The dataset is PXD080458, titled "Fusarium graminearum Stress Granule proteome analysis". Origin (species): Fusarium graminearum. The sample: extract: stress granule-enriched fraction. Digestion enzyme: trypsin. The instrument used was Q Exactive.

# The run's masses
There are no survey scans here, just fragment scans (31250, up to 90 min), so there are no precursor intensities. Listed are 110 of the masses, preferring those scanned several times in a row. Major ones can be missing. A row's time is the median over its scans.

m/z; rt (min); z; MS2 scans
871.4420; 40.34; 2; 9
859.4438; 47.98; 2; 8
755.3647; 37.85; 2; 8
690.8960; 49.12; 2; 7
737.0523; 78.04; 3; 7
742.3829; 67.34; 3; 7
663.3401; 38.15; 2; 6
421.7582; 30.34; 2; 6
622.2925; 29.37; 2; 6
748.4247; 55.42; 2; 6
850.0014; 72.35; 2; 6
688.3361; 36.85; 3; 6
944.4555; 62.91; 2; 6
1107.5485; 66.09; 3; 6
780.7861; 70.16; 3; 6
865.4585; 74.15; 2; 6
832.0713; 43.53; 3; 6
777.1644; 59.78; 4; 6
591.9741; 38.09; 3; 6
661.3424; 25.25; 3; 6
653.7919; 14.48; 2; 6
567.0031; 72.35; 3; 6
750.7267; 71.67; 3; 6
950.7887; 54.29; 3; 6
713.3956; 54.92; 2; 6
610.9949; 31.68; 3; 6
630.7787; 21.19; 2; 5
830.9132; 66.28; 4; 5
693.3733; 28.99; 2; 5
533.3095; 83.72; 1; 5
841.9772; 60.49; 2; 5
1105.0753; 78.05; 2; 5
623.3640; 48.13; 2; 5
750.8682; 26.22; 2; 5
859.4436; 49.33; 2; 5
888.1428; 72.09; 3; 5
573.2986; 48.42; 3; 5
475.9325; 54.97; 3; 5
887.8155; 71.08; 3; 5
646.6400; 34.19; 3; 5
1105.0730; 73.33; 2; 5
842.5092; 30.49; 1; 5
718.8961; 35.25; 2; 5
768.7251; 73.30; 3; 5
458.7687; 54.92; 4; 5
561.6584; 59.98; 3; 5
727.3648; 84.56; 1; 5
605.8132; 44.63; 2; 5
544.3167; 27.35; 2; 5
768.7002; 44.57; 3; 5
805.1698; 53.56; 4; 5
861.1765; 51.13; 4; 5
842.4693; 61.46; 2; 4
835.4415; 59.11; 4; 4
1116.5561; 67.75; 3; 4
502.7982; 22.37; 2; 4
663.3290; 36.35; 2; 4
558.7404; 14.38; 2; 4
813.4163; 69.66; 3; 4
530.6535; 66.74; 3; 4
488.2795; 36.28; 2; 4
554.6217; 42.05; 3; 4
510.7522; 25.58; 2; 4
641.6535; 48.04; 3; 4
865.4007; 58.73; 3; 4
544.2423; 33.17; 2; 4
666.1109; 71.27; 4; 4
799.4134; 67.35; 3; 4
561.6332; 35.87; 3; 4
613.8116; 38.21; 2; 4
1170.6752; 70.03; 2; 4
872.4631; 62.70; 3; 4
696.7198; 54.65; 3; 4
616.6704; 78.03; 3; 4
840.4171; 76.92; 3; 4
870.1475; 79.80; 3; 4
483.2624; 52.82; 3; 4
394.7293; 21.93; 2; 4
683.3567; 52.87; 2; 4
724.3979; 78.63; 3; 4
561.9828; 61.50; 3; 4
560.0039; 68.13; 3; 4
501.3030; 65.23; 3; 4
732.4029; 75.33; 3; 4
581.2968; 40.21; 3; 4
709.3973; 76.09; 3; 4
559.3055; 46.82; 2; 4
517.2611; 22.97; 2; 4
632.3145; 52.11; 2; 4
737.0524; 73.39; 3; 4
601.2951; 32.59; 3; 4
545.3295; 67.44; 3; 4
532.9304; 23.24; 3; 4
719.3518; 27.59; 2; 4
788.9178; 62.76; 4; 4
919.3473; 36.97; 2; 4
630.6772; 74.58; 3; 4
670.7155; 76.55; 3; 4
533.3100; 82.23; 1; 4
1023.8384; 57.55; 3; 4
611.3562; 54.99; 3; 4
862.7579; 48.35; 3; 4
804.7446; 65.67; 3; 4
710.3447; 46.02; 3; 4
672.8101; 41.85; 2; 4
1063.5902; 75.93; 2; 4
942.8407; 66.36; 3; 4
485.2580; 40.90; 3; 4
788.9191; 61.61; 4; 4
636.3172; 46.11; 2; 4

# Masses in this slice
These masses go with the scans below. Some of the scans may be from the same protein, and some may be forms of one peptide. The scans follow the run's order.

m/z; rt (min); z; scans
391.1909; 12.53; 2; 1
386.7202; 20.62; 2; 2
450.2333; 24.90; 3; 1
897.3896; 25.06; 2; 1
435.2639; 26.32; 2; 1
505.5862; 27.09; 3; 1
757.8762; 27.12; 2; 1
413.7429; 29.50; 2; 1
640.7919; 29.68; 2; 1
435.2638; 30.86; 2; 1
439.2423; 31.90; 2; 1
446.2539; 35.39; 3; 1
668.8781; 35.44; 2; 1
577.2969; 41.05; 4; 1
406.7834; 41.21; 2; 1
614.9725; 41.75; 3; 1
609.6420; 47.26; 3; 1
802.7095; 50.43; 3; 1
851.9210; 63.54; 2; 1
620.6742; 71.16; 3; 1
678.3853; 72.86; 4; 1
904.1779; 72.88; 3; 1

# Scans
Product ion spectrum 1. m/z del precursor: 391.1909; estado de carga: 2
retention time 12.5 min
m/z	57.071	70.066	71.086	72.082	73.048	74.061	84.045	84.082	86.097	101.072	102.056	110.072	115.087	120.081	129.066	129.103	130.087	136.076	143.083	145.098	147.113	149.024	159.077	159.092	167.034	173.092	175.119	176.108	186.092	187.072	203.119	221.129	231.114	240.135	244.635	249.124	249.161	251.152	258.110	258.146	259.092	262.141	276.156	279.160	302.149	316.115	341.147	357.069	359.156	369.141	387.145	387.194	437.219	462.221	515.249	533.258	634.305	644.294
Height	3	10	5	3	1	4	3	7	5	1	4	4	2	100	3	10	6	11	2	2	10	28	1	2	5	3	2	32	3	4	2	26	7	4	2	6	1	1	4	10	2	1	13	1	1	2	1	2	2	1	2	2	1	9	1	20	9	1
Interpreted peaks: 74.06 is T immonium, 84.05 is E-H2O immonium, 84.08 is K-NH3 immonium, 101.07 is int(AG-CO), 102.06 is E immonium, 120.08 is F immonium, 129.07 is int(AG), 129.10 is y1-H2O, 130.09 is y1-NH3, 145.10 is int(TA-CO), 147.11 is y1, 159.08 is int(GE-CO), 173.09 is int(TA), 187.07 is int(GE), 221.13 is a2, 231.11 is b2-H2O, 249.12 is b2, 258.11 is int(AGE), 258.15 is y2-H2O, 259.09 is int(EE), 276.16 is y2, 302.15 is b3-H2O, 316.12 is int(GEE), 359.16 is int(TAGE), 462.22 is y4, 515.25 is y5-H2O, 533.26 is y5, 634.31 is y6
Putative IDs:
* FTAGEEK (99%)
Source protein: VWFA domain-containing protein (FUG_LOCUS580742, A0A2H3HRR0, Gibberella zeae)

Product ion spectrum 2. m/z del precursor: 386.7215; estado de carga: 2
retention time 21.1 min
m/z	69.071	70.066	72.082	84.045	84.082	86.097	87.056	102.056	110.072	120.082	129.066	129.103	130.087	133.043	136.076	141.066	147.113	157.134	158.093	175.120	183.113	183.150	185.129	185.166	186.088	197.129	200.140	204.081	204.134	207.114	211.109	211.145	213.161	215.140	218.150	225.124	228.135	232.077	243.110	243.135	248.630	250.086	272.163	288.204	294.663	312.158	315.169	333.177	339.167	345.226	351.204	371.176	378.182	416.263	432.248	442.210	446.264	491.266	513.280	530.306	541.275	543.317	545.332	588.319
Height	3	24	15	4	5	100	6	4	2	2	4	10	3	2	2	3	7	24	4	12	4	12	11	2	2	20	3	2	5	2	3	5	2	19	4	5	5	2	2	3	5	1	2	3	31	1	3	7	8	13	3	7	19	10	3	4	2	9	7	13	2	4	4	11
Interpreted peaks: 70.07 is P immonium, 84.08 is K-NH3 immonium, 86.10 is L/I immonium, 129.10 is y1-H2O, 130.09 is y1-NH3, 133.04 is C(cam) immonium, 147.11 is y1, 157.13 is a2, 183.15 is int(PI-CO), 185.13 is b2, 200.14 is y2-H2O, 204.08 is int(C(+57.02)A-CO), 211.15 is int(PI), 218.15 is y2, 232.08 is int(C(+57.02)A), 294.66 is y5(2+), 371.18 is int(PIC(+57.02)), 378.18 is y3, 442.21 is int(APIC(+57.02)), 491.27 is y4, 588.32 is y5
Putative IDs:
* IAPIC(+57.02)AK (80%)
* ELNAGIR (10%)
More than one peptide fits the precursor and some of the fragments.
Source protein: VWFA domain-containing protein (FUG_LOCUS580742, A0A2H3HRR0, Gibberella zeae), if the peptide is right

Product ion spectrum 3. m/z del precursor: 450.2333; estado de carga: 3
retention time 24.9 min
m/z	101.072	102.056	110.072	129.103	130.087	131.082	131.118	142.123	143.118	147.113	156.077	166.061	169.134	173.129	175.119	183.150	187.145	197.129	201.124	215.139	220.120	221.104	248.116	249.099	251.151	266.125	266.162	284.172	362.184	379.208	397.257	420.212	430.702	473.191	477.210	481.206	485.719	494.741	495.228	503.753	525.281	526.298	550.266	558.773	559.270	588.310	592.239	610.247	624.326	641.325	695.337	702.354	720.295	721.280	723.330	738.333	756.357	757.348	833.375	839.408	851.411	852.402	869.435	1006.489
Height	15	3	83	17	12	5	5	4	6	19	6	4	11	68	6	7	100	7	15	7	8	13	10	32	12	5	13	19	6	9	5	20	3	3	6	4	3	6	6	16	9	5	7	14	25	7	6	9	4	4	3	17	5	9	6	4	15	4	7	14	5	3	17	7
Interpreted peaks: 101.07 is Q immonium, 102.06 is E immonium, 110.07 is H immonium, 129.10 is y1-H2O, 130.09 is y1-NH3, 147.11 is y1, 187.15 is a2, 197.13 is b2-H2O, 215.14 is b2, 251.15 is int(HL), 266.13 is int(QH), 266.16 is y2-H2O, 284.17 is y2, 379.21 is int(LQH), 397.26 is y3, 473.19 is int(LDDE), 481.21 is int(HLDD), 494.74 is y8-H2O(2+), 503.75 is y8(2+), 526.30 is y4, 558.77 is y9-H2O(2+), 559.27 is y9-NH3(2+), 624.33 is y10(2+), 641.33 is y5, 738.33 is y6-H2O, 756.36 is y6, 852.40 is y7-NH3, 869.44 is y7, 1006.49 is y8
Putative IDs:
* TLQHLDDELHK (99%)
Source protein: VWFA domain-containing protein (FUG_LOCUS580742, A0A2H3HRR0, Gibberella zeae)

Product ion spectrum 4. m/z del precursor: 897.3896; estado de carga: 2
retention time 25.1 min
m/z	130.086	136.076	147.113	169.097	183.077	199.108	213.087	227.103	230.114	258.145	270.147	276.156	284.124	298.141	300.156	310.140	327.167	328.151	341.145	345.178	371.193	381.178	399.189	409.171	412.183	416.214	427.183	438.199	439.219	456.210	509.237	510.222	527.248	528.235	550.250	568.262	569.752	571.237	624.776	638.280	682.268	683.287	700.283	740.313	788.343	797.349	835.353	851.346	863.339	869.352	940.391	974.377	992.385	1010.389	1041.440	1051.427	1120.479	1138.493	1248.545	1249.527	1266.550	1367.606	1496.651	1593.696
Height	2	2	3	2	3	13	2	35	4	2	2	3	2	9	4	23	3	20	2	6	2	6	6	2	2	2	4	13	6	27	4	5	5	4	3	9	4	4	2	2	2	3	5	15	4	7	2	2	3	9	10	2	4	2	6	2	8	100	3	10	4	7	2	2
Interpreted peaks: 130.09 is y1-NH3, 136.08 is Y immonium, 147.11 is y1, 169.10 is int(AP), 183.08 is b2-H2O, 199.11 is int(PT), 227.10 is int(PE), 230.11 is int(TQ), 258.15 is y2-H2O, 270.15 is a3, 276.16 is y2, 298.14 is b3, 310.14 is int(PET-H2O), 327.17 is int(TQP), 328.15 is int(PET), 399.19 is a4, 409.17 is b4-H2O, 427.18 is b4, 439.22 is y3, 456.21 is int(PETQ), 510.22 is b5-H2O, 528.24 is b5, 550.25 is y4-H2O, 568.26 is y4, 569.75 is y10(2+), 571.24 is int(PTAEGD), 624.78 is y11-H2O(2+), 638.28 is b6-H2O, 683.29 is y5, 740.31 is y6, 788.34 is y14-H2O(2+), 797.35 is y14(2+), 851.35 is y7-H2O, 869.35 is y7, 940.39 is y8, 1041.44 is y9, 1120.48 is y10-H2O, 1138.49 is y10, 1248.55 is y11-H2O, 1249.53 is y11-NH3, 1266.55 is y11, 1367.61 is y12, 1496.65 is y13, 1593.70 is y14
Putative IDs:
* (+42.01)-SAPETQPTAEGDEYEK (99%)
Source protein: VWFA domain-containing protein (FUG_LOCUS580742, A0A2H3HRR0, Gibberella zeae)

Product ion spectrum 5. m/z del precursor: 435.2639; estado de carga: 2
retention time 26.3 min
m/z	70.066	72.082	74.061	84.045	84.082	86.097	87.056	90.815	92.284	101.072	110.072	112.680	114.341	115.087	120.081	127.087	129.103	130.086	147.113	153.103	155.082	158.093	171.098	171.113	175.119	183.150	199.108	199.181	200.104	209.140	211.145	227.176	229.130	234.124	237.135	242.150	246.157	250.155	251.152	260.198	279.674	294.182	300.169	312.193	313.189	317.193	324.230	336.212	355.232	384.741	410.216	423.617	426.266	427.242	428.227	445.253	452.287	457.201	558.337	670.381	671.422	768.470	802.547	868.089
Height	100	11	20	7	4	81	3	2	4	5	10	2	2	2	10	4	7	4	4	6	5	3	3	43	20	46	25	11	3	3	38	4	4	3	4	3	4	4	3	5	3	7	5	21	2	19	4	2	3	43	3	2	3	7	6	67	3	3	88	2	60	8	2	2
Interpreted peaks: 70.07 is P immonium, 74.06 is a1, 84.05 is Q-NH3 immonium, 86.10 is L/I immonium, 101.07 is Q immonium, 158.09 is y1-NH3, 171.11 is a2, 175.12 is y1, 183.15 is int(PL-CO), 199.11 is b2, 199.18 is int(LI-CO), 200.10 is int(QA), 211.15 is int(PL), 227.18 is int(LI), 229.13 is y2-NH3, 242.15 is int(IQ), 246.16 is y2, 279.67 is y5(2+), 294.18 is b3-H2O, 300.17 is y3-NH3, 312.19 is b3, 313.19 is int(IQA), 317.19 is y3, 324.23 is int(PLI), 336.21 is y6(2+), 355.23 is int(LIQ), 384.74 is y7(2+), 427.24 is y4-H2O, 428.23 is y4-NH3, 445.25 is y4, 452.29 is int(PLIQ), 558.34 is y5, 671.42 is y6, 768.47 is y7
Putative IDs:
* TPLIQAAR (99%)
Source protein: VWFA domain-containing protein (FUG_LOCUS580742, A0A2H3HRR0, Gibberella zeae)

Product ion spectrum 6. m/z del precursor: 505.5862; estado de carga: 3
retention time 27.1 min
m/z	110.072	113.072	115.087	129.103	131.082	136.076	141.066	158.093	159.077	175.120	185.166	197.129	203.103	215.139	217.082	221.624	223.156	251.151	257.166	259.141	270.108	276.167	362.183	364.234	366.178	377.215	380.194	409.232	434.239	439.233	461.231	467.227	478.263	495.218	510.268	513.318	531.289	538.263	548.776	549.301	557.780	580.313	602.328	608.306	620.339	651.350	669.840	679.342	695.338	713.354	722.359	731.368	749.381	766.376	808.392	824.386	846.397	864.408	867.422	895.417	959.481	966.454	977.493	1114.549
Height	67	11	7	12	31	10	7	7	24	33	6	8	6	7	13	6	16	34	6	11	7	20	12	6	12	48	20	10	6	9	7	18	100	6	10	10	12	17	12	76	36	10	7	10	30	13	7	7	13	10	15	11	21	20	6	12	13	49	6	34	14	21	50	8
Interpreted peaks: 110.07 is H immonium, 131.08 is a2, 141.07 is b2-H2O, 158.09 is y1-NH3, 159.08 is b2, 175.12 is y1, 203.10 is int(TT), 217.08 is int(SE), 223.16 is int(LH-CO), 251.15 is int(LH), 259.14 is y2-NH3, 270.11 is b3-H2O, 276.17 is y2, 362.18 is int(ELH-H2O), 364.23 is int(LHL), 366.18 is int(HLD), 377.22 is y3, 380.19 is int(ELH), 467.23 is int(SELH), 478.26 is y4, 495.22 is int(HLDE), 510.27 is a5, 531.29 is y5-H2O, 538.26 is b5, 548.78 is y10-H2O(2+), 549.30 is y5, 557.78 is y10(2+), 602.33 is y6-H2O, 620.34 is y6, 651.35 is b6, 669.84 is y12-H2O(2+), 713.35 is y13-H2O(2+), 722.36 is y13(2+), 731.37 is y7-H2O, 749.38 is y7, 766.38 is b7, 846.40 is y8-H2O, 864.41 is y8, 867.42 is a8, 895.42 is b8, 959.48 is y9-H2O, 966.45 is b9, 977.49 is y9, 1114.55 is y10
Putative IDs:
* ASELHLDEAATTTR (99%)
Source protein: VWFA domain-containing protein (FUG_LOCUS580742, A0A2H3HRR0, Gibberella zeae)

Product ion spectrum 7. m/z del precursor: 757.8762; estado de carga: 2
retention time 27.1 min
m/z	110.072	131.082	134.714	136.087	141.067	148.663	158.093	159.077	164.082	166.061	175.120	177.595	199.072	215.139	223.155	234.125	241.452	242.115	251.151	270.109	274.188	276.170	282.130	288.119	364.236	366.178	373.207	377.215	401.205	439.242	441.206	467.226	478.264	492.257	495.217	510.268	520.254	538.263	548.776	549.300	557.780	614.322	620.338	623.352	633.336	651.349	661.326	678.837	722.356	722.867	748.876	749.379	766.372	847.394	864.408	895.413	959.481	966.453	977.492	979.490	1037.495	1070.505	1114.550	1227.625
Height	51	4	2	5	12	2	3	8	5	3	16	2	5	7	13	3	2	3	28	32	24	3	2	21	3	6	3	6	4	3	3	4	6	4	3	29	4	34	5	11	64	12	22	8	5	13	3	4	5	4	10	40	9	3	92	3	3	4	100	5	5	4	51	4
The same neutral mass as scan 6, at another charge and at about the same time. The peaks in common include scan 6's y5, y6, y7, y8, y9, y10, y10(2+) and y13(2+).
Interpreted peaks: 110.07 is H immonium, 131.08 is a2, 141.07 is b2-H2O, 158.09 is y1-NH3, 159.08 is b2, 175.12 is y1, 223.16 is int(LH-CO), 251.15 is int(LH), 270.11 is b3-H2O, 276.17 is y2, 288.12 is b3, 364.24 is int(LHL), 366.18 is int(HLD), 373.21 is a4, 377.22 is y3, 401.21 is b4, 467.23 is int(SELH), 478.26 is y4, 495.22 is int(HLDE), 510.27 is a5, 520.25 is b5-H2O, 538.26 is b5, 548.78 is y10-H2O(2+), 549.30 is y5, 557.78 is y10(2+), 614.32 is y11(2+), 620.34 is y6, 623.35 is a6, 633.34 is b6-H2O, 651.35 is b6, 678.84 is y12(2+), 722.36 is y13(2+), 748.88 is precursor-H2O(2+), 749.38 is y7, 766.37 is b7, 864.41 is y8, 895.41 is b8, 959.48 is y9-H2O, 966.45 is b9, 977.49 is y9, 1037.50 is b10, 1114.55 is y10, 1227.63 is y11
Putative IDs:
* ASELHLDEAATTTR (99%)
Source protein: VWFA domain-containing protein (FUG_LOCUS580742, A0A2H3HRR0, Gibberella zeae)

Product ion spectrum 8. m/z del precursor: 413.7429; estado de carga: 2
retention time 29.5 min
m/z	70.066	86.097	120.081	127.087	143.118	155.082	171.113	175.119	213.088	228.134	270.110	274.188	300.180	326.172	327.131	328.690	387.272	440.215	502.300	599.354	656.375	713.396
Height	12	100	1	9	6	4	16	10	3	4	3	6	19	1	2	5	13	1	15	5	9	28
Interpreted peaks: 70.07 is P immonium, 86.10 is L/I immonium, 127.09 is int(GP-CO), 143.12 is a2, 155.08 is int(GP), 171.11 is b2, 175.12 is y1, 213.09 is int(PD), 228.13 is b3, 270.11 is int(GPD), 274.19 is y2, 300.18 is y5(2+), 326.17 is int(PDL), 327.13 is int(GGPD), 328.69 is y6(2+), 387.27 is y3, 440.22 is b5, 502.30 is y4, 599.35 is y5, 656.38 is y6, 713.40 is y7
Putative IDs:
* LGGPDLVR (99%)
Source protein: VWFA domain-containing protein (FUG_LOCUS580742, A0A2H3HRR0, Gibberella zeae)

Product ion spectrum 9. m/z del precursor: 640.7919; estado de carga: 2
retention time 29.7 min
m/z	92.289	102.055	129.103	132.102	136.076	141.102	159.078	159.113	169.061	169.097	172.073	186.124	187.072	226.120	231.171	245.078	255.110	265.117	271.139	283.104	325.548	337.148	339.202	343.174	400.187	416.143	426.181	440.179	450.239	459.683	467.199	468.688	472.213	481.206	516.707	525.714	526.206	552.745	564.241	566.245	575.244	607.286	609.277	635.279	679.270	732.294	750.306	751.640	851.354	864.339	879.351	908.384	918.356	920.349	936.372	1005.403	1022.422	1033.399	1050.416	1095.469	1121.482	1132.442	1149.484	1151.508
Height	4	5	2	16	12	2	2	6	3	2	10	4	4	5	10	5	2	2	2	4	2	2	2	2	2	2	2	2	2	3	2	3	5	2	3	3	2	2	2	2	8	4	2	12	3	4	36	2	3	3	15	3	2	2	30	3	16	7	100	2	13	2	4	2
Interpreted peaks: 102.06 is E immonium, 132.10 is y1, 136.08 is Y immonium, 159.08 is a2, 169.06 is b2-H2O, 172.07 is int(GN), 187.07 is b2, 231.17 is y2, 245.08 is int(DE), 271.14 is int(GNV), 343.17 is b3, 400.19 is int(EGNV), 416.14 is int(DEGN), 440.18 is b7(2+), 459.68 is b8-H2O(2+), 468.69 is b8(2+), 472.21 is b4, 516.71 is b9-H2O(2+), 525.71 is b9(2+), 564.24 is int(DREY), 566.25 is b10-H2O(2+), 575.24 is b10(2+), 607.29 is a5, 635.28 is b5, 732.29 is b6-H2O, 750.31 is b6, 851.35 is a7, 879.35 is b7, 918.36 is b8-H2O, 936.37 is b8, 1022.42 is a9, 1033.40 is b9-NH3, 1050.42 is b9, 1121.48 is a10, 1149.48 is b10
Putative IDs:
* ADREYDEGNVI (99%)
Source protein: VWFA domain-containing protein (FUG_LOCUS580742, A0A2H3HRR0, Gibberella zeae)

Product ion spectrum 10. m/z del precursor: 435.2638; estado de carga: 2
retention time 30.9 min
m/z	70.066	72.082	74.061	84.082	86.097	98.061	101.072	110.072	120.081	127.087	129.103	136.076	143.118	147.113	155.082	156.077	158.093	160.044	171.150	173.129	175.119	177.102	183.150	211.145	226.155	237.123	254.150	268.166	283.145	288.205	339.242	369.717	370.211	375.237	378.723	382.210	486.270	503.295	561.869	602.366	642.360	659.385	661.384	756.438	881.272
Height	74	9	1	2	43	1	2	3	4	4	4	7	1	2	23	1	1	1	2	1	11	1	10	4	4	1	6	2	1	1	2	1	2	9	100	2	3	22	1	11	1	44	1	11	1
Interpreted peaks: 70.07 is P immonium, 72.08 is V immonium, 86.10 is L/I immonium, 101.07 is Q immonium, 127.09 is int(PG-CO), 155.08 is int(PG), 158.09 is y1-NH3, 175.12 is y1, 183.15 is a2, 211.15 is b2, 254.15 is int(PGV), 268.17 is b3, 288.21 is y2, 369.72 is y7-H2O(2+), 370.21 is y7-NH3(2+), 375.24 is y3, 378.72 is y7(2+), 382.21 is int(PGVQ), 486.27 is y4-NH3, 503.30 is y4, 602.37 is y5, 642.36 is y6-NH3, 659.39 is y6, 756.44 is y7
Putative IDs:
* LPGVQSIR (99%)
Source protein: VWFA domain-containing protein (FUG_LOCUS580742, A0A2H3HRR0, Gibberella zeae)

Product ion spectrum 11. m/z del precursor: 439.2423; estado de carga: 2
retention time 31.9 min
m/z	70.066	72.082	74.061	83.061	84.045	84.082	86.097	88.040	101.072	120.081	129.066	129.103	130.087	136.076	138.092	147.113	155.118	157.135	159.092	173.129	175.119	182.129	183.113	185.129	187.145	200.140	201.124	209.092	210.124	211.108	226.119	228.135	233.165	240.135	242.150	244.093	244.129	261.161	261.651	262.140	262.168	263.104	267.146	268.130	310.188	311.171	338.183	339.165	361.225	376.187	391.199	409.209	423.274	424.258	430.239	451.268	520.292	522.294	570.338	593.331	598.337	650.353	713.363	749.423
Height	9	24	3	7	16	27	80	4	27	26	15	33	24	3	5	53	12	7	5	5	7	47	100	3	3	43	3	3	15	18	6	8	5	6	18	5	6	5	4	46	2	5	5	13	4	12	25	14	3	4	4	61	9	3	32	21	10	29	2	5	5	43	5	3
Interpreted peaks: 72.08 is V immonium, 84.05 is Q-NH3 immonium, 84.08 is K-NH3 immonium, 86.10 is L/I immonium, 88.04 is D immonium, 101.07 is a1, 120.08 is F immonium, 129.07 is int(GA), 129.10 is y1-H2O, 130.09 is y1-NH3, 147.11 is y1, 157.14 is int(AI-CO), 185.13 is int(AI), 200.14 is a2, 210.12 is b2-H2O, 211.11 is b2-NH3, 228.14 is b2, 233.17 is int(IF-CO), 242.15 is int(GAI), 244.13 is y2-H2O, 261.16 is int(IF), 261.65 is y4(2+), 262.14 is y2, 263.10 is int(FD), 267.15 is b3-H2O, 268.13 is b3-NH3, 338.18 is b4-H2O, 339.17 is b4-NH3, 376.19 is int(IFD), 391.20 is y3-H2O, 409.21 is y3, 430.24 is precursor-H2O(2+), 451.27 is b5-H2O, 522.29 is y4, 593.33 is y5, 598.34 is b6-H2O, 650.35 is y6, 713.36 is b7-H2O, 749.42 is y7
Putative IDs:
* QVGAIFDK (99%)
Source protein: VWFA domain-containing protein (FUG_LOCUS580742, A0A2H3HRR0, Gibberella zeae)

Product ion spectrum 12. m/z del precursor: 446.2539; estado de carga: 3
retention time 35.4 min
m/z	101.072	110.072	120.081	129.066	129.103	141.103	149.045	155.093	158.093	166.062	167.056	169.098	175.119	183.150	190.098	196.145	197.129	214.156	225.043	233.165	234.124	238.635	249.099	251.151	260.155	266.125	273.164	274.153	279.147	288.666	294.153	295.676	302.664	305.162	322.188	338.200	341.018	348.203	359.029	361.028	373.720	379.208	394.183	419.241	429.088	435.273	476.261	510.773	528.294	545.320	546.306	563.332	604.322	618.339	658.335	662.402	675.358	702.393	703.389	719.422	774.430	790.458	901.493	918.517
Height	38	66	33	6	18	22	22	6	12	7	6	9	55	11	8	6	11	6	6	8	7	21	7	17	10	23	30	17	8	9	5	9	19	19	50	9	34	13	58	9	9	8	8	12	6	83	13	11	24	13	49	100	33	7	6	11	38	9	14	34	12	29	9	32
Interpreted peaks: 101.07 is Q immonium, 110.07 is H immonium, 120.08 is F immonium, 129.07 is int(AG), 141.10 is a2, 158.09 is y1-NH3, 169.10 is b2, 175.12 is y1, 251.15 is int(IH), 266.13 is int(HQ), 274.15 is b5(2+), 305.16 is y2-NH3, 322.19 is y2, 348.20 is int(PIH), 379.21 is b8-NH3(2+), 394.18 is int(HQAG), 419.24 is b4, 435.27 is y3, 476.26 is int(PIHQ), 528.29 is y9(2+), 545.32 is y4-H2O, 546.31 is y4-NH3, 563.33 is y4, 604.32 is int(PIHQAG), 618.34 is b6, 658.34 is b7-NH3, 662.40 is y5, 675.36 is b7, 702.39 is y6-NH3, 719.42 is y6, 774.43 is b8, 790.46 is y7, 901.49 is y8-NH3, 918.52 is y8
Putative IDs:
* APIHQAGVQLFR (99%)
Source protein: VWFA domain-containing protein (FUG_LOCUS580742, A0A2H3HRR0, Gibberella zeae)

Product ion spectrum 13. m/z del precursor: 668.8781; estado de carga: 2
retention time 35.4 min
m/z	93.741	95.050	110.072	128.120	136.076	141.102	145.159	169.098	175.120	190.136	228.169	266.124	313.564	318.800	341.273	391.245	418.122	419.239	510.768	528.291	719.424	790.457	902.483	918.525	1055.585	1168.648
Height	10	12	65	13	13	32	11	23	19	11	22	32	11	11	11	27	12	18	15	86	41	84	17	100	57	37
The same neutral mass as scan 12, at another charge and at about the same time. Recurring here: scan 12's b2, b4, y1, y6, y7, y8 and y9(2+).
Interpreted peaks: 110.07 is H immonium, 141.10 is a2, 169.10 is b2, 175.12 is y1, 266.12 is int(HQ), 391.25 is a4, 419.24 is b4, 528.29 is y9(2+), 719.42 is y6, 790.46 is y7, 902.48 is b9, 918.53 is y8, 1055.59 is y9, 1168.65 is y10
Putative IDs:
* APIHQAGVQLFR (99%)
Source protein: VWFA domain-containing protein (FUG_LOCUS580742, A0A2H3HRR0, Gibberella zeae)

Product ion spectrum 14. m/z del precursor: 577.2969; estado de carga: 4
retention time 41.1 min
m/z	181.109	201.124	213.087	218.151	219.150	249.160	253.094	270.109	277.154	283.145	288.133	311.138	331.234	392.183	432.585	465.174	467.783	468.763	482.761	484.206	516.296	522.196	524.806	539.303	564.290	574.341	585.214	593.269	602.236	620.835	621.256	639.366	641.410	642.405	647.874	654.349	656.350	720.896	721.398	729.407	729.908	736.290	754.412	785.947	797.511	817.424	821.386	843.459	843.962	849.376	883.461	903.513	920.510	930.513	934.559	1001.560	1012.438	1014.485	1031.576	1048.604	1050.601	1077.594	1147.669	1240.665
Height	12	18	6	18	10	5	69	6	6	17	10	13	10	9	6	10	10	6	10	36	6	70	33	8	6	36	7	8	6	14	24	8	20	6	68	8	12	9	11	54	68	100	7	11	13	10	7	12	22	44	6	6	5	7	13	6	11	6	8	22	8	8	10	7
Interpreted peaks: 201.12 is y2-NH3, 213.09 is int(DP), 218.15 is y2, 249.16 is int(LY-CO), 253.09 is b2, 270.11 is int(PDG), 277.15 is int(LY), 311.14 is b6(2+), 331.23 is y3, 392.18 is int(DLY), 465.17 is b4, 467.78 is y9(2+), 484.21 is int(PDGVD), 516.30 is y10-NH3(2+), 522.20 is b5, 524.81 is y10(2+), 574.34 is y11(2+), 639.37 is y12-NH3(2+), 647.87 is y12(2+), 720.90 is y13-NH3(2+), 721.40 is y13-NH3(2+) 13C, 729.41 is y13(2+), 729.91 is y13(2+) 13C, 736.29 is b7, 785.95 is y14(2+), 821.39 is a8, 843.46 is y15(2+), 843.96 is y15(2+) 13C, 849.38 is b8, 934.56 is y9, 1012.44 is b9, 1031.58 is y10-NH3, 1048.60 is y10, 1147.67 is y11
Putative IDs:
* HDPDGVDLYFVNHRPGGVLAK (99%)
Source protein: VWFA domain-containing protein (FUG_LOCUS580742, A0A2H3HRR0, Gibberella zeae)

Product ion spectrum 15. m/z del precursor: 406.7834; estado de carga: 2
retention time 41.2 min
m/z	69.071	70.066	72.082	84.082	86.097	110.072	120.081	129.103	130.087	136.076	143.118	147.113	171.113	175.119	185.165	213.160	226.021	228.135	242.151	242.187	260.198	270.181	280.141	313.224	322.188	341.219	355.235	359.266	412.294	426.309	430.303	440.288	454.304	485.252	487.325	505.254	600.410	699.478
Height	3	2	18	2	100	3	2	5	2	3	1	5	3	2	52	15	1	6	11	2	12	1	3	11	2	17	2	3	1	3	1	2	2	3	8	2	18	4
Interpreted peaks: 72.08 is V immonium, 84.08 is K-NH3 immonium, 86.10 is L/I immonium, 129.10 is y1-H2O, 130.09 is y1-NH3, 143.12 is int(LG-CO), 147.11 is y1, 171.11 is int(LG), 185.17 is a2, 213.16 is b2, 228.14 is int(GAV), 242.15 is int(LGA), 242.19 is y2-H2O, 260.20 is y2, 270.18 is int(VLG), 341.22 is int(VLGA), 359.27 is y3, 412.29 is y4-H2O, 426.31 is a5, 430.30 is y4, 454.30 is b5, 487.33 is y5, 600.41 is y6, 699.48 is y7
Putative IDs:
* IVLGAVIK (99%)
Source protein: VWFA domain-containing protein (FUG_LOCUS580742, A0A2H3HRR0, Gibberella zeae)

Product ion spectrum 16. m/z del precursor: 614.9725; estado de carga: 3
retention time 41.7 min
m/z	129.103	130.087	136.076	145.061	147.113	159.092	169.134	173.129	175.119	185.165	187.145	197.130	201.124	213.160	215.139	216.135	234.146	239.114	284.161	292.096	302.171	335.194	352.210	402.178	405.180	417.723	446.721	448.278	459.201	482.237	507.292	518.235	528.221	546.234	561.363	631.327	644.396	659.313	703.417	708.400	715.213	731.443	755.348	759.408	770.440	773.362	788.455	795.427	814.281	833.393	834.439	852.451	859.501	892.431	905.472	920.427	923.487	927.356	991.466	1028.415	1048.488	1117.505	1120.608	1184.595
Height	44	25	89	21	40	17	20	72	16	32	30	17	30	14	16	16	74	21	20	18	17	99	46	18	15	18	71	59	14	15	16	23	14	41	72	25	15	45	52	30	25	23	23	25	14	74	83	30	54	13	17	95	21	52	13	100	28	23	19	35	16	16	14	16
Interpreted peaks: 129.10 is y1-H2O, 130.09 is y1-NH3, 136.08 is Y immonium, 145.06 is b2, 147.11 is y1, 187.15 is int(LT-CO), 197.13 is int(LT-H2O), 215.14 is int(LT), 216.14 is y2-H2O, 234.15 is y2, 239.11 is int(TH), 284.16 is int(LTS-H2O), 292.10 is int(GSM(+15.99)), 302.17 is int(LTS), 335.19 is y3, 402.18 is int(YTH), 405.18 is int(GSM(+15.99)L), 417.72 is y8-H2O(2+), 448.28 is y4, 459.20 is int(GYTH), 518.24 is a5, 528.22 is b5-H2O, 546.23 is b5, 561.36 is y5, 644.40 is y6-CH4SO, 659.31 is b6, 708.40 is y6, 755.35 is b8-H2O, 773.36 is b8, 788.46 is y8-CH4SO, 795.43 is y7, 834.44 is y8-H2O, 852.45 is y8, 892.43 is a9, 905.47 is y9-H2O, 920.43 is b9, 923.49 is y9, 991.47 is b10, 1048.49 is b11, 1117.51 is b12-H2O, 1120.61 is y12-CH4SO, 1184.60 is y12
Putative IDs:
* SGYTHIGGFAGSM(+15.99)LLTSK (99%)
Source protein: VWFA domain-containing protein (FUG_LOCUS580742, A0A2H3HRR0, Gibberella zeae)

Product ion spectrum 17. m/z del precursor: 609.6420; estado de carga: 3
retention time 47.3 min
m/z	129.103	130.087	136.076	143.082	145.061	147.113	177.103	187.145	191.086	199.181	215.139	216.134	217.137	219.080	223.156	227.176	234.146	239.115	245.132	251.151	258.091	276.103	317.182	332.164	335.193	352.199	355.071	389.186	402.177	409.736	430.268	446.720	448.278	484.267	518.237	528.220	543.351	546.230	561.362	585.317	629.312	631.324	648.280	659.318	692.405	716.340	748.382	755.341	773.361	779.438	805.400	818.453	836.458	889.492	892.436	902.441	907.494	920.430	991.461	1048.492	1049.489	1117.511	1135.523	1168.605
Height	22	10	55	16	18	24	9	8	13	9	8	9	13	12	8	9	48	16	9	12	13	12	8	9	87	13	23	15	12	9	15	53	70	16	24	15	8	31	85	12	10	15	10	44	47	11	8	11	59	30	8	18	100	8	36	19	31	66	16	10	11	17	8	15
Relative to scan 16, this peptide measures about 15.99 Da lighter. The peaks in common include scan 16's b9, b10, b11, y1, y2, y3, y4 and y5. Shifted by that mass: scan 16's y6 to 692.41, y7 to 779.44, y8 to 836.46, y9 to 907.49, y12 to 1168.61.
Interpreted peaks: 129.10 is y1-H2O, 130.09 is y1-NH3, 136.08 is Y immonium, 145.06 is b2, 147.11 is y1, 187.15 is int(LT-CO), 191.09 is int(SM-CO), 199.18 is int(LL-CO), 215.14 is int(LT), 216.13 is y2-H2O, 217.14 is int(ML-CO), 219.08 is int(SM), 223.16 is int(HI-CO), 227.18 is int(LL), 234.15 is y2, 239.12 is int(TH), 245.13 is int(ML), 251.15 is int(HI), 258.09 is int(GSM-H2O), 276.10 is int(GSM), 317.18 is y3-H2O, 332.16 is int(SML), 335.19 is y3, 352.20 is int(THI), 389.19 is int(GSML), 402.18 is int(YTH), 430.27 is y4-H2O, 448.28 is y4, 518.24 is a5, 528.22 is b5-H2O, 543.35 is y5-H2O, 546.23 is b5, 561.36 is y5, 631.32 is a6, 659.32 is b6, 692.41 is y6, 716.34 is b7, 773.36 is b8, 779.44 is y7, 818.45 is y8-H2O, 836.46 is y8, 889.49 is y9-H2O, 892.44 is a9, 907.49 is y9, 920.43 is b9, 991.46 is b10, 1048.49 is b11, 1049.49 is b11 13C, 1117.51 is b12-H2O, 1135.52 is b12, 1168.61 is y12
Putative IDs:
* SGYTHIGGFAGSMLLTSK (99%)
Source protein: VWFA domain-containing protein (FUG_LOCUS580742, A0A2H3HRR0, Gibberella zeae)

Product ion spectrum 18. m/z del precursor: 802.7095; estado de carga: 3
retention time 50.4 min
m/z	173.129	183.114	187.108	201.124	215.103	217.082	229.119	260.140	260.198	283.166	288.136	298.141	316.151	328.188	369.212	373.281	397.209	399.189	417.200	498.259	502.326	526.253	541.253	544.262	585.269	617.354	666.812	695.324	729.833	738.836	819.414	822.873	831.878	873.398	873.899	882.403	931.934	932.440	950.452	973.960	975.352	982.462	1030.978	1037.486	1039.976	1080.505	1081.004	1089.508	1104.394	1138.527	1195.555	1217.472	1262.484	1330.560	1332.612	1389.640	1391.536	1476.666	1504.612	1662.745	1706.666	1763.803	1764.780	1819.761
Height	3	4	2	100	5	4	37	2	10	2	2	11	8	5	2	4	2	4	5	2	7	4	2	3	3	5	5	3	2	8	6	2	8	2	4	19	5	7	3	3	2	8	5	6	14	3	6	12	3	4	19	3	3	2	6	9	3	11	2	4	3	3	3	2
Interpreted peaks: 187.11 is int(VD-CO), 201.12 is a2, 215.10 is int(VD), 217.08 is int(DT), 229.12 is b2, 260.14 is int(TW-CO), 260.20 is y2, 288.14 is int(TW), 298.14 is int(VDT-H2O), 316.15 is int(VDT), 328.19 is b3, 373.28 is y3, 417.20 is int(DTVT), 502.33 is y4, 526.25 is b5-H2O, 544.26 is b5, 617.35 is y5, 666.81 is y12(2+), 695.32 is y13(2+), 729.83 is y14-H2O(2+), 738.84 is y14(2+), 819.41 is y7, 822.87 is y15-H2O(2+), 831.88 is y15(2+), 873.40 is y16-H2O(2+), 873.90 is y16-NH3(2+), 882.40 is y16(2+), 931.93 is y17(2+), 932.44 is y8-H2O, 950.45 is y8, 982.46 is y18(2+), 1030.98 is y19-H2O(2+), 1037.49 is y9, 1039.98 is y19(2+), 1080.51 is y20-H2O(2+), 1081.00 is y20-NH3(2+), 1089.51 is y20(2+), 1138.53 is y10, 1195.56 is y11, 1332.61 is y12, 1389.64 is y13, 1476.67 is y14, 1662.75 is y15, 1763.80 is y16
Putative IDs:
* DIVDTVTWSGHGTSMSDDELLK (99%)
Source protein: VWFA domain-containing protein (FUG_LOCUS580742, A0A2H3HRR0, Gibberella zeae)

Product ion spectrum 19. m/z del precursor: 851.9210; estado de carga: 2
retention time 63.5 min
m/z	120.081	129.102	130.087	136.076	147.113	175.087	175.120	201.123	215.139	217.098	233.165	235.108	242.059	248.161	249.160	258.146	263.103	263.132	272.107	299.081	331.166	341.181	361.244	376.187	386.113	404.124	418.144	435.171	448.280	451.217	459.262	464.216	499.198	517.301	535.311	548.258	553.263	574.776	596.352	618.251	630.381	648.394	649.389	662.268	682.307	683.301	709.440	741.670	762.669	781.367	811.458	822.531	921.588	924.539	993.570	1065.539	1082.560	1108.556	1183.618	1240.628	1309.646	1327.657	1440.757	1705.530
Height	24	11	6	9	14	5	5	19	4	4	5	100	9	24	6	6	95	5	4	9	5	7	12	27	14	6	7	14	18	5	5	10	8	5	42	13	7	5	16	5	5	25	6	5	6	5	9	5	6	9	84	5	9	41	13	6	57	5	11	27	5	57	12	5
Interpreted peaks: none made
Putative IDs: not identified

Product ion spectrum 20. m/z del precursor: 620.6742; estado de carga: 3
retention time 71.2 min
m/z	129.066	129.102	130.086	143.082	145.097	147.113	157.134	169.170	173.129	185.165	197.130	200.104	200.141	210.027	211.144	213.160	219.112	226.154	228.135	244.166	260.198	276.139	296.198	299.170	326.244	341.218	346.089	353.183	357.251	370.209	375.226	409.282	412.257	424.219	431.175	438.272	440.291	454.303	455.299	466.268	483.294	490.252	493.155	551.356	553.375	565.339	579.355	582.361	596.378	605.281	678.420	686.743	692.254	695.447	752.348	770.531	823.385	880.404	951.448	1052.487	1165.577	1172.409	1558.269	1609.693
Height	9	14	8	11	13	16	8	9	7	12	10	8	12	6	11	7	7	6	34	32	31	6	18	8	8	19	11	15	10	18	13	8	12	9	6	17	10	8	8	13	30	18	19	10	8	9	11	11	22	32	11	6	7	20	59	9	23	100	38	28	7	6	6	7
Interpreted peaks: 129.07 is int(AG), 129.10 is y1-H2O, 130.09 is y1-NH3, 143.08 is b2, 147.11 is y1, 185.17 is int(IV-CO), 200.10 is int(AGA), 200.14 is int(LN-CO), 213.16 is int(IV), 219.11 is int(AF), 228.14 is int(LN), 260.20 is y2, 299.17 is int(ALN), 326.24 is int(IIV), 341.22 is int(LNI), 346.09 is int(DDD), 353.18 is b4-NH3, 370.21 is b4, 375.23 is y3, 412.26 is int(ALNI), 440.29 is int(NIIV), 454.30 is int(LNII), 455.30 is a5, 466.27 is b5-NH3, 483.29 is b5, 490.25 is y4, 493.16 is int(FDDD), 579.36 is b6-NH3, 596.38 is b6, 605.28 is y5, 678.42 is b7-NH3, 695.45 is b7, 752.35 is y6, 823.39 is y7, 880.40 is y8, 951.45 is y9, 1052.49 is y10, 1165.58 is y11
Putative IDs:
* AALNIIVLTAGAFDDDIK (99%)
Source protein: VWFA domain-containing protein (FUG_LOCUS580742, A0A2H3HRR0, Gibberella zeae)

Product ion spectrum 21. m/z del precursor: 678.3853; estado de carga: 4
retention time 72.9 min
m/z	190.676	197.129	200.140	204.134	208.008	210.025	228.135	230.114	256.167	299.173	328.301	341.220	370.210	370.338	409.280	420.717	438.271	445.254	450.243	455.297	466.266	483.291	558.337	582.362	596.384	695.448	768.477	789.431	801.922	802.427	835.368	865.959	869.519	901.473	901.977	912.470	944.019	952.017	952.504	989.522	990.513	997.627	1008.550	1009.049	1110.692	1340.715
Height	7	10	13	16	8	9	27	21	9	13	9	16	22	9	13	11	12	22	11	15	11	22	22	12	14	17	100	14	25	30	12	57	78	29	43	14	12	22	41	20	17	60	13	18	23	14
Relative to scan 20, this peptide measures about 850.51 Da heavier. The peaks in common include that scan's b4, b5, b6 and b7. Moved by the same mass: that scan's y1 to 997.63 (y9 here), y2 to 1110.69 (y10 here).
Interpreted peaks: 200.14 is int(LN-CO), 228.14 is int(LN), 230.11 is int(TAG), 256.17 is b3, 299.17 is int(ALN), 341.22 is int(LNI), 370.21 is b4, 445.25 is y4, 455.30 is a5, 466.27 is b5-NH3, 483.29 is b5, 558.34 is y5, 596.38 is b6, 695.45 is b7, 768.48 is y7, 801.92 is y14(2+), 802.43 is y14(2+) 13C, 865.96 is y16(2+), 869.52 is y8, 901.47 is y17(2+), 901.98 is y17(2+) 13C, 952.02 is y18(2+), 997.63 is y9, 1008.55 is y19(2+), 1009.05 is y19(2+) 13C, 1110.69 is y10
Putative IDs:
* AALNIIVLTAGAFDDDIKTPLIQAAR (99%)
Source protein: VWFA domain-containing protein (FUG_LOCUS580742, A0A2H3HRR0, Gibberella zeae)

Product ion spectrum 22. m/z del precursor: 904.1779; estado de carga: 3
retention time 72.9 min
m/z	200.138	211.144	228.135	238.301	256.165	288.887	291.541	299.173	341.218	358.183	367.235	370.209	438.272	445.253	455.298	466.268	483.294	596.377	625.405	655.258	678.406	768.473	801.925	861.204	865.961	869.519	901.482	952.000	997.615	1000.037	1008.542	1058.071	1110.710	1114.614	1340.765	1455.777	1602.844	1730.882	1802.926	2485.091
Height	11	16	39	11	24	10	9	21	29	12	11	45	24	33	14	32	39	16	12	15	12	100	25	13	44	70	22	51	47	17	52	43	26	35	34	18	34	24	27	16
The same neutral mass as scan 21, in a different charge state and at about the same time. Shared peaks include scan 21's y8, y9, y10, y14(2+), y16(2+), y17(2+), y18(2+) and y19(2+).
Interpreted peaks: 200.14 is int(LN-CO), 211.14 is int(PL), 228.14 is int(LN), 256.17 is b3, 299.17 is int(ALN), 341.22 is int(LNI), 370.21 is b4, 445.25 is y4, 455.30 is a5, 466.27 is b5-NH3, 483.29 is b5, 596.38 is b6, 768.47 is y7, 801.93 is y14(2+), 865.96 is y16(2+), 869.52 is y8, 901.48 is y17(2+), 952.00 is y18(2+), 997.62 is y9, 1000.04 is y19-NH3(2+), 1008.54 is y19(2+), 1058.07 is y20(2+), 1110.71 is y10, 1114.61 is y21(2+), 1340.77 is y12, 1455.78 is y13, 1602.84 is y14
Putative IDs:
* AALNIIVLTAGAFDDDIKTPLIQAAR (99%)
Source protein: VWFA domain-containing protein (FUG_LOCUS580742, A0A2H3HRR0, Gibberella zeae)

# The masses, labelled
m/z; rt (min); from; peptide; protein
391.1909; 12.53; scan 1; FTAGEEK; VWFA domain-containing protein (A0A2H3HRR0)
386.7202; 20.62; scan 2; IAPIC(+57.02)AK (uncertain); VWFA domain-containing protein (A0A2H3HRR0), if the peptide is right
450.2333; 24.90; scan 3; TLQHLDDELHK; VWFA domain-containing protein (A0A2H3HRR0)
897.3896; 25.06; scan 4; (+42.01)-SAPETQPTAEGDEYEK; VWFA domain-containing protein (A0A2H3HRR0)
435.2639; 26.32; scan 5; TPLIQAAR; VWFA domain-containing protein (A0A2H3HRR0)
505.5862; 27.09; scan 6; ASELHLDEAATTTR; VWFA domain-containing protein (A0A2H3HRR0)
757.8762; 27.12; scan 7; ASELHLDEAATTTR; VWFA domain-containing protein (A0A2H3HRR0)
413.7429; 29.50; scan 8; LGGPDLVR; VWFA domain-containing protein (A0A2H3HRR0)
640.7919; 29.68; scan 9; ADREYDEGNVI; VWFA domain-containing protein (A0A2H3HRR0)
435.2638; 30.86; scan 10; LPGVQSIR; VWFA domain-containing protein (A0A2H3HRR0)
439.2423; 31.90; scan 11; QVGAIFDK; VWFA domain-containing protein (A0A2H3HRR0)
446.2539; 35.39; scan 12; APIHQAGVQLFR; VWFA domain-containing protein (A0A2H3HRR0)
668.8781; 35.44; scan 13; APIHQAGVQLFR; VWFA domain-containing protein (A0A2H3HRR0)
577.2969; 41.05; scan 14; HDPDGVDLYFVNHRPGGVLAK; VWFA domain-containing protein (A0A2H3HRR0)
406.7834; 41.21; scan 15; IVLGAVIK; VWFA domain-containing protein (A0A2H3HRR0)
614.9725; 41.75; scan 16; SGYTHIGGFAGSM(+15.99)LLTSK; VWFA domain-containing protein (A0A2H3HRR0)
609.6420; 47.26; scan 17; SGYTHIGGFAGSMLLTSK; VWFA domain-containing protein (A0A2H3HRR0)
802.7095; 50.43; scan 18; DIVDTVTWSGHGTSMSDDELLK; VWFA domain-containing protein (A0A2H3HRR0)
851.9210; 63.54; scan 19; no label; -
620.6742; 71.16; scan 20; AALNIIVLTAGAFDDDIK; VWFA domain-containing protein (A0A2H3HRR0)
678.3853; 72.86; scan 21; AALNIIVLTAGAFDDDIKTPLIQAAR; VWFA domain-containing protein (A0A2H3HRR0)
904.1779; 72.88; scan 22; AALNIIVLTAGAFDDDIKTPLIQAAR; VWFA domain-containing protein (A0A2H3HRR0)

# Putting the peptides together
- Scans 1, 3, 4, 5, 6, 7, 8, 9, 10, 11, 12, 13, 14, 15, 16, 17, 18, 20, 21 and 22: 16 peptides of VWFA domain-containing protein (FUG_LOCUS580742, A0A2H3HRR0, Gibberella zeae). These scans cover residues 2-17, 58-86, 88-105, 108-115, 139-171, 178-197, 200-210, 216-245 and 251-275 of its 275 residues. Scan 2 may belong here too.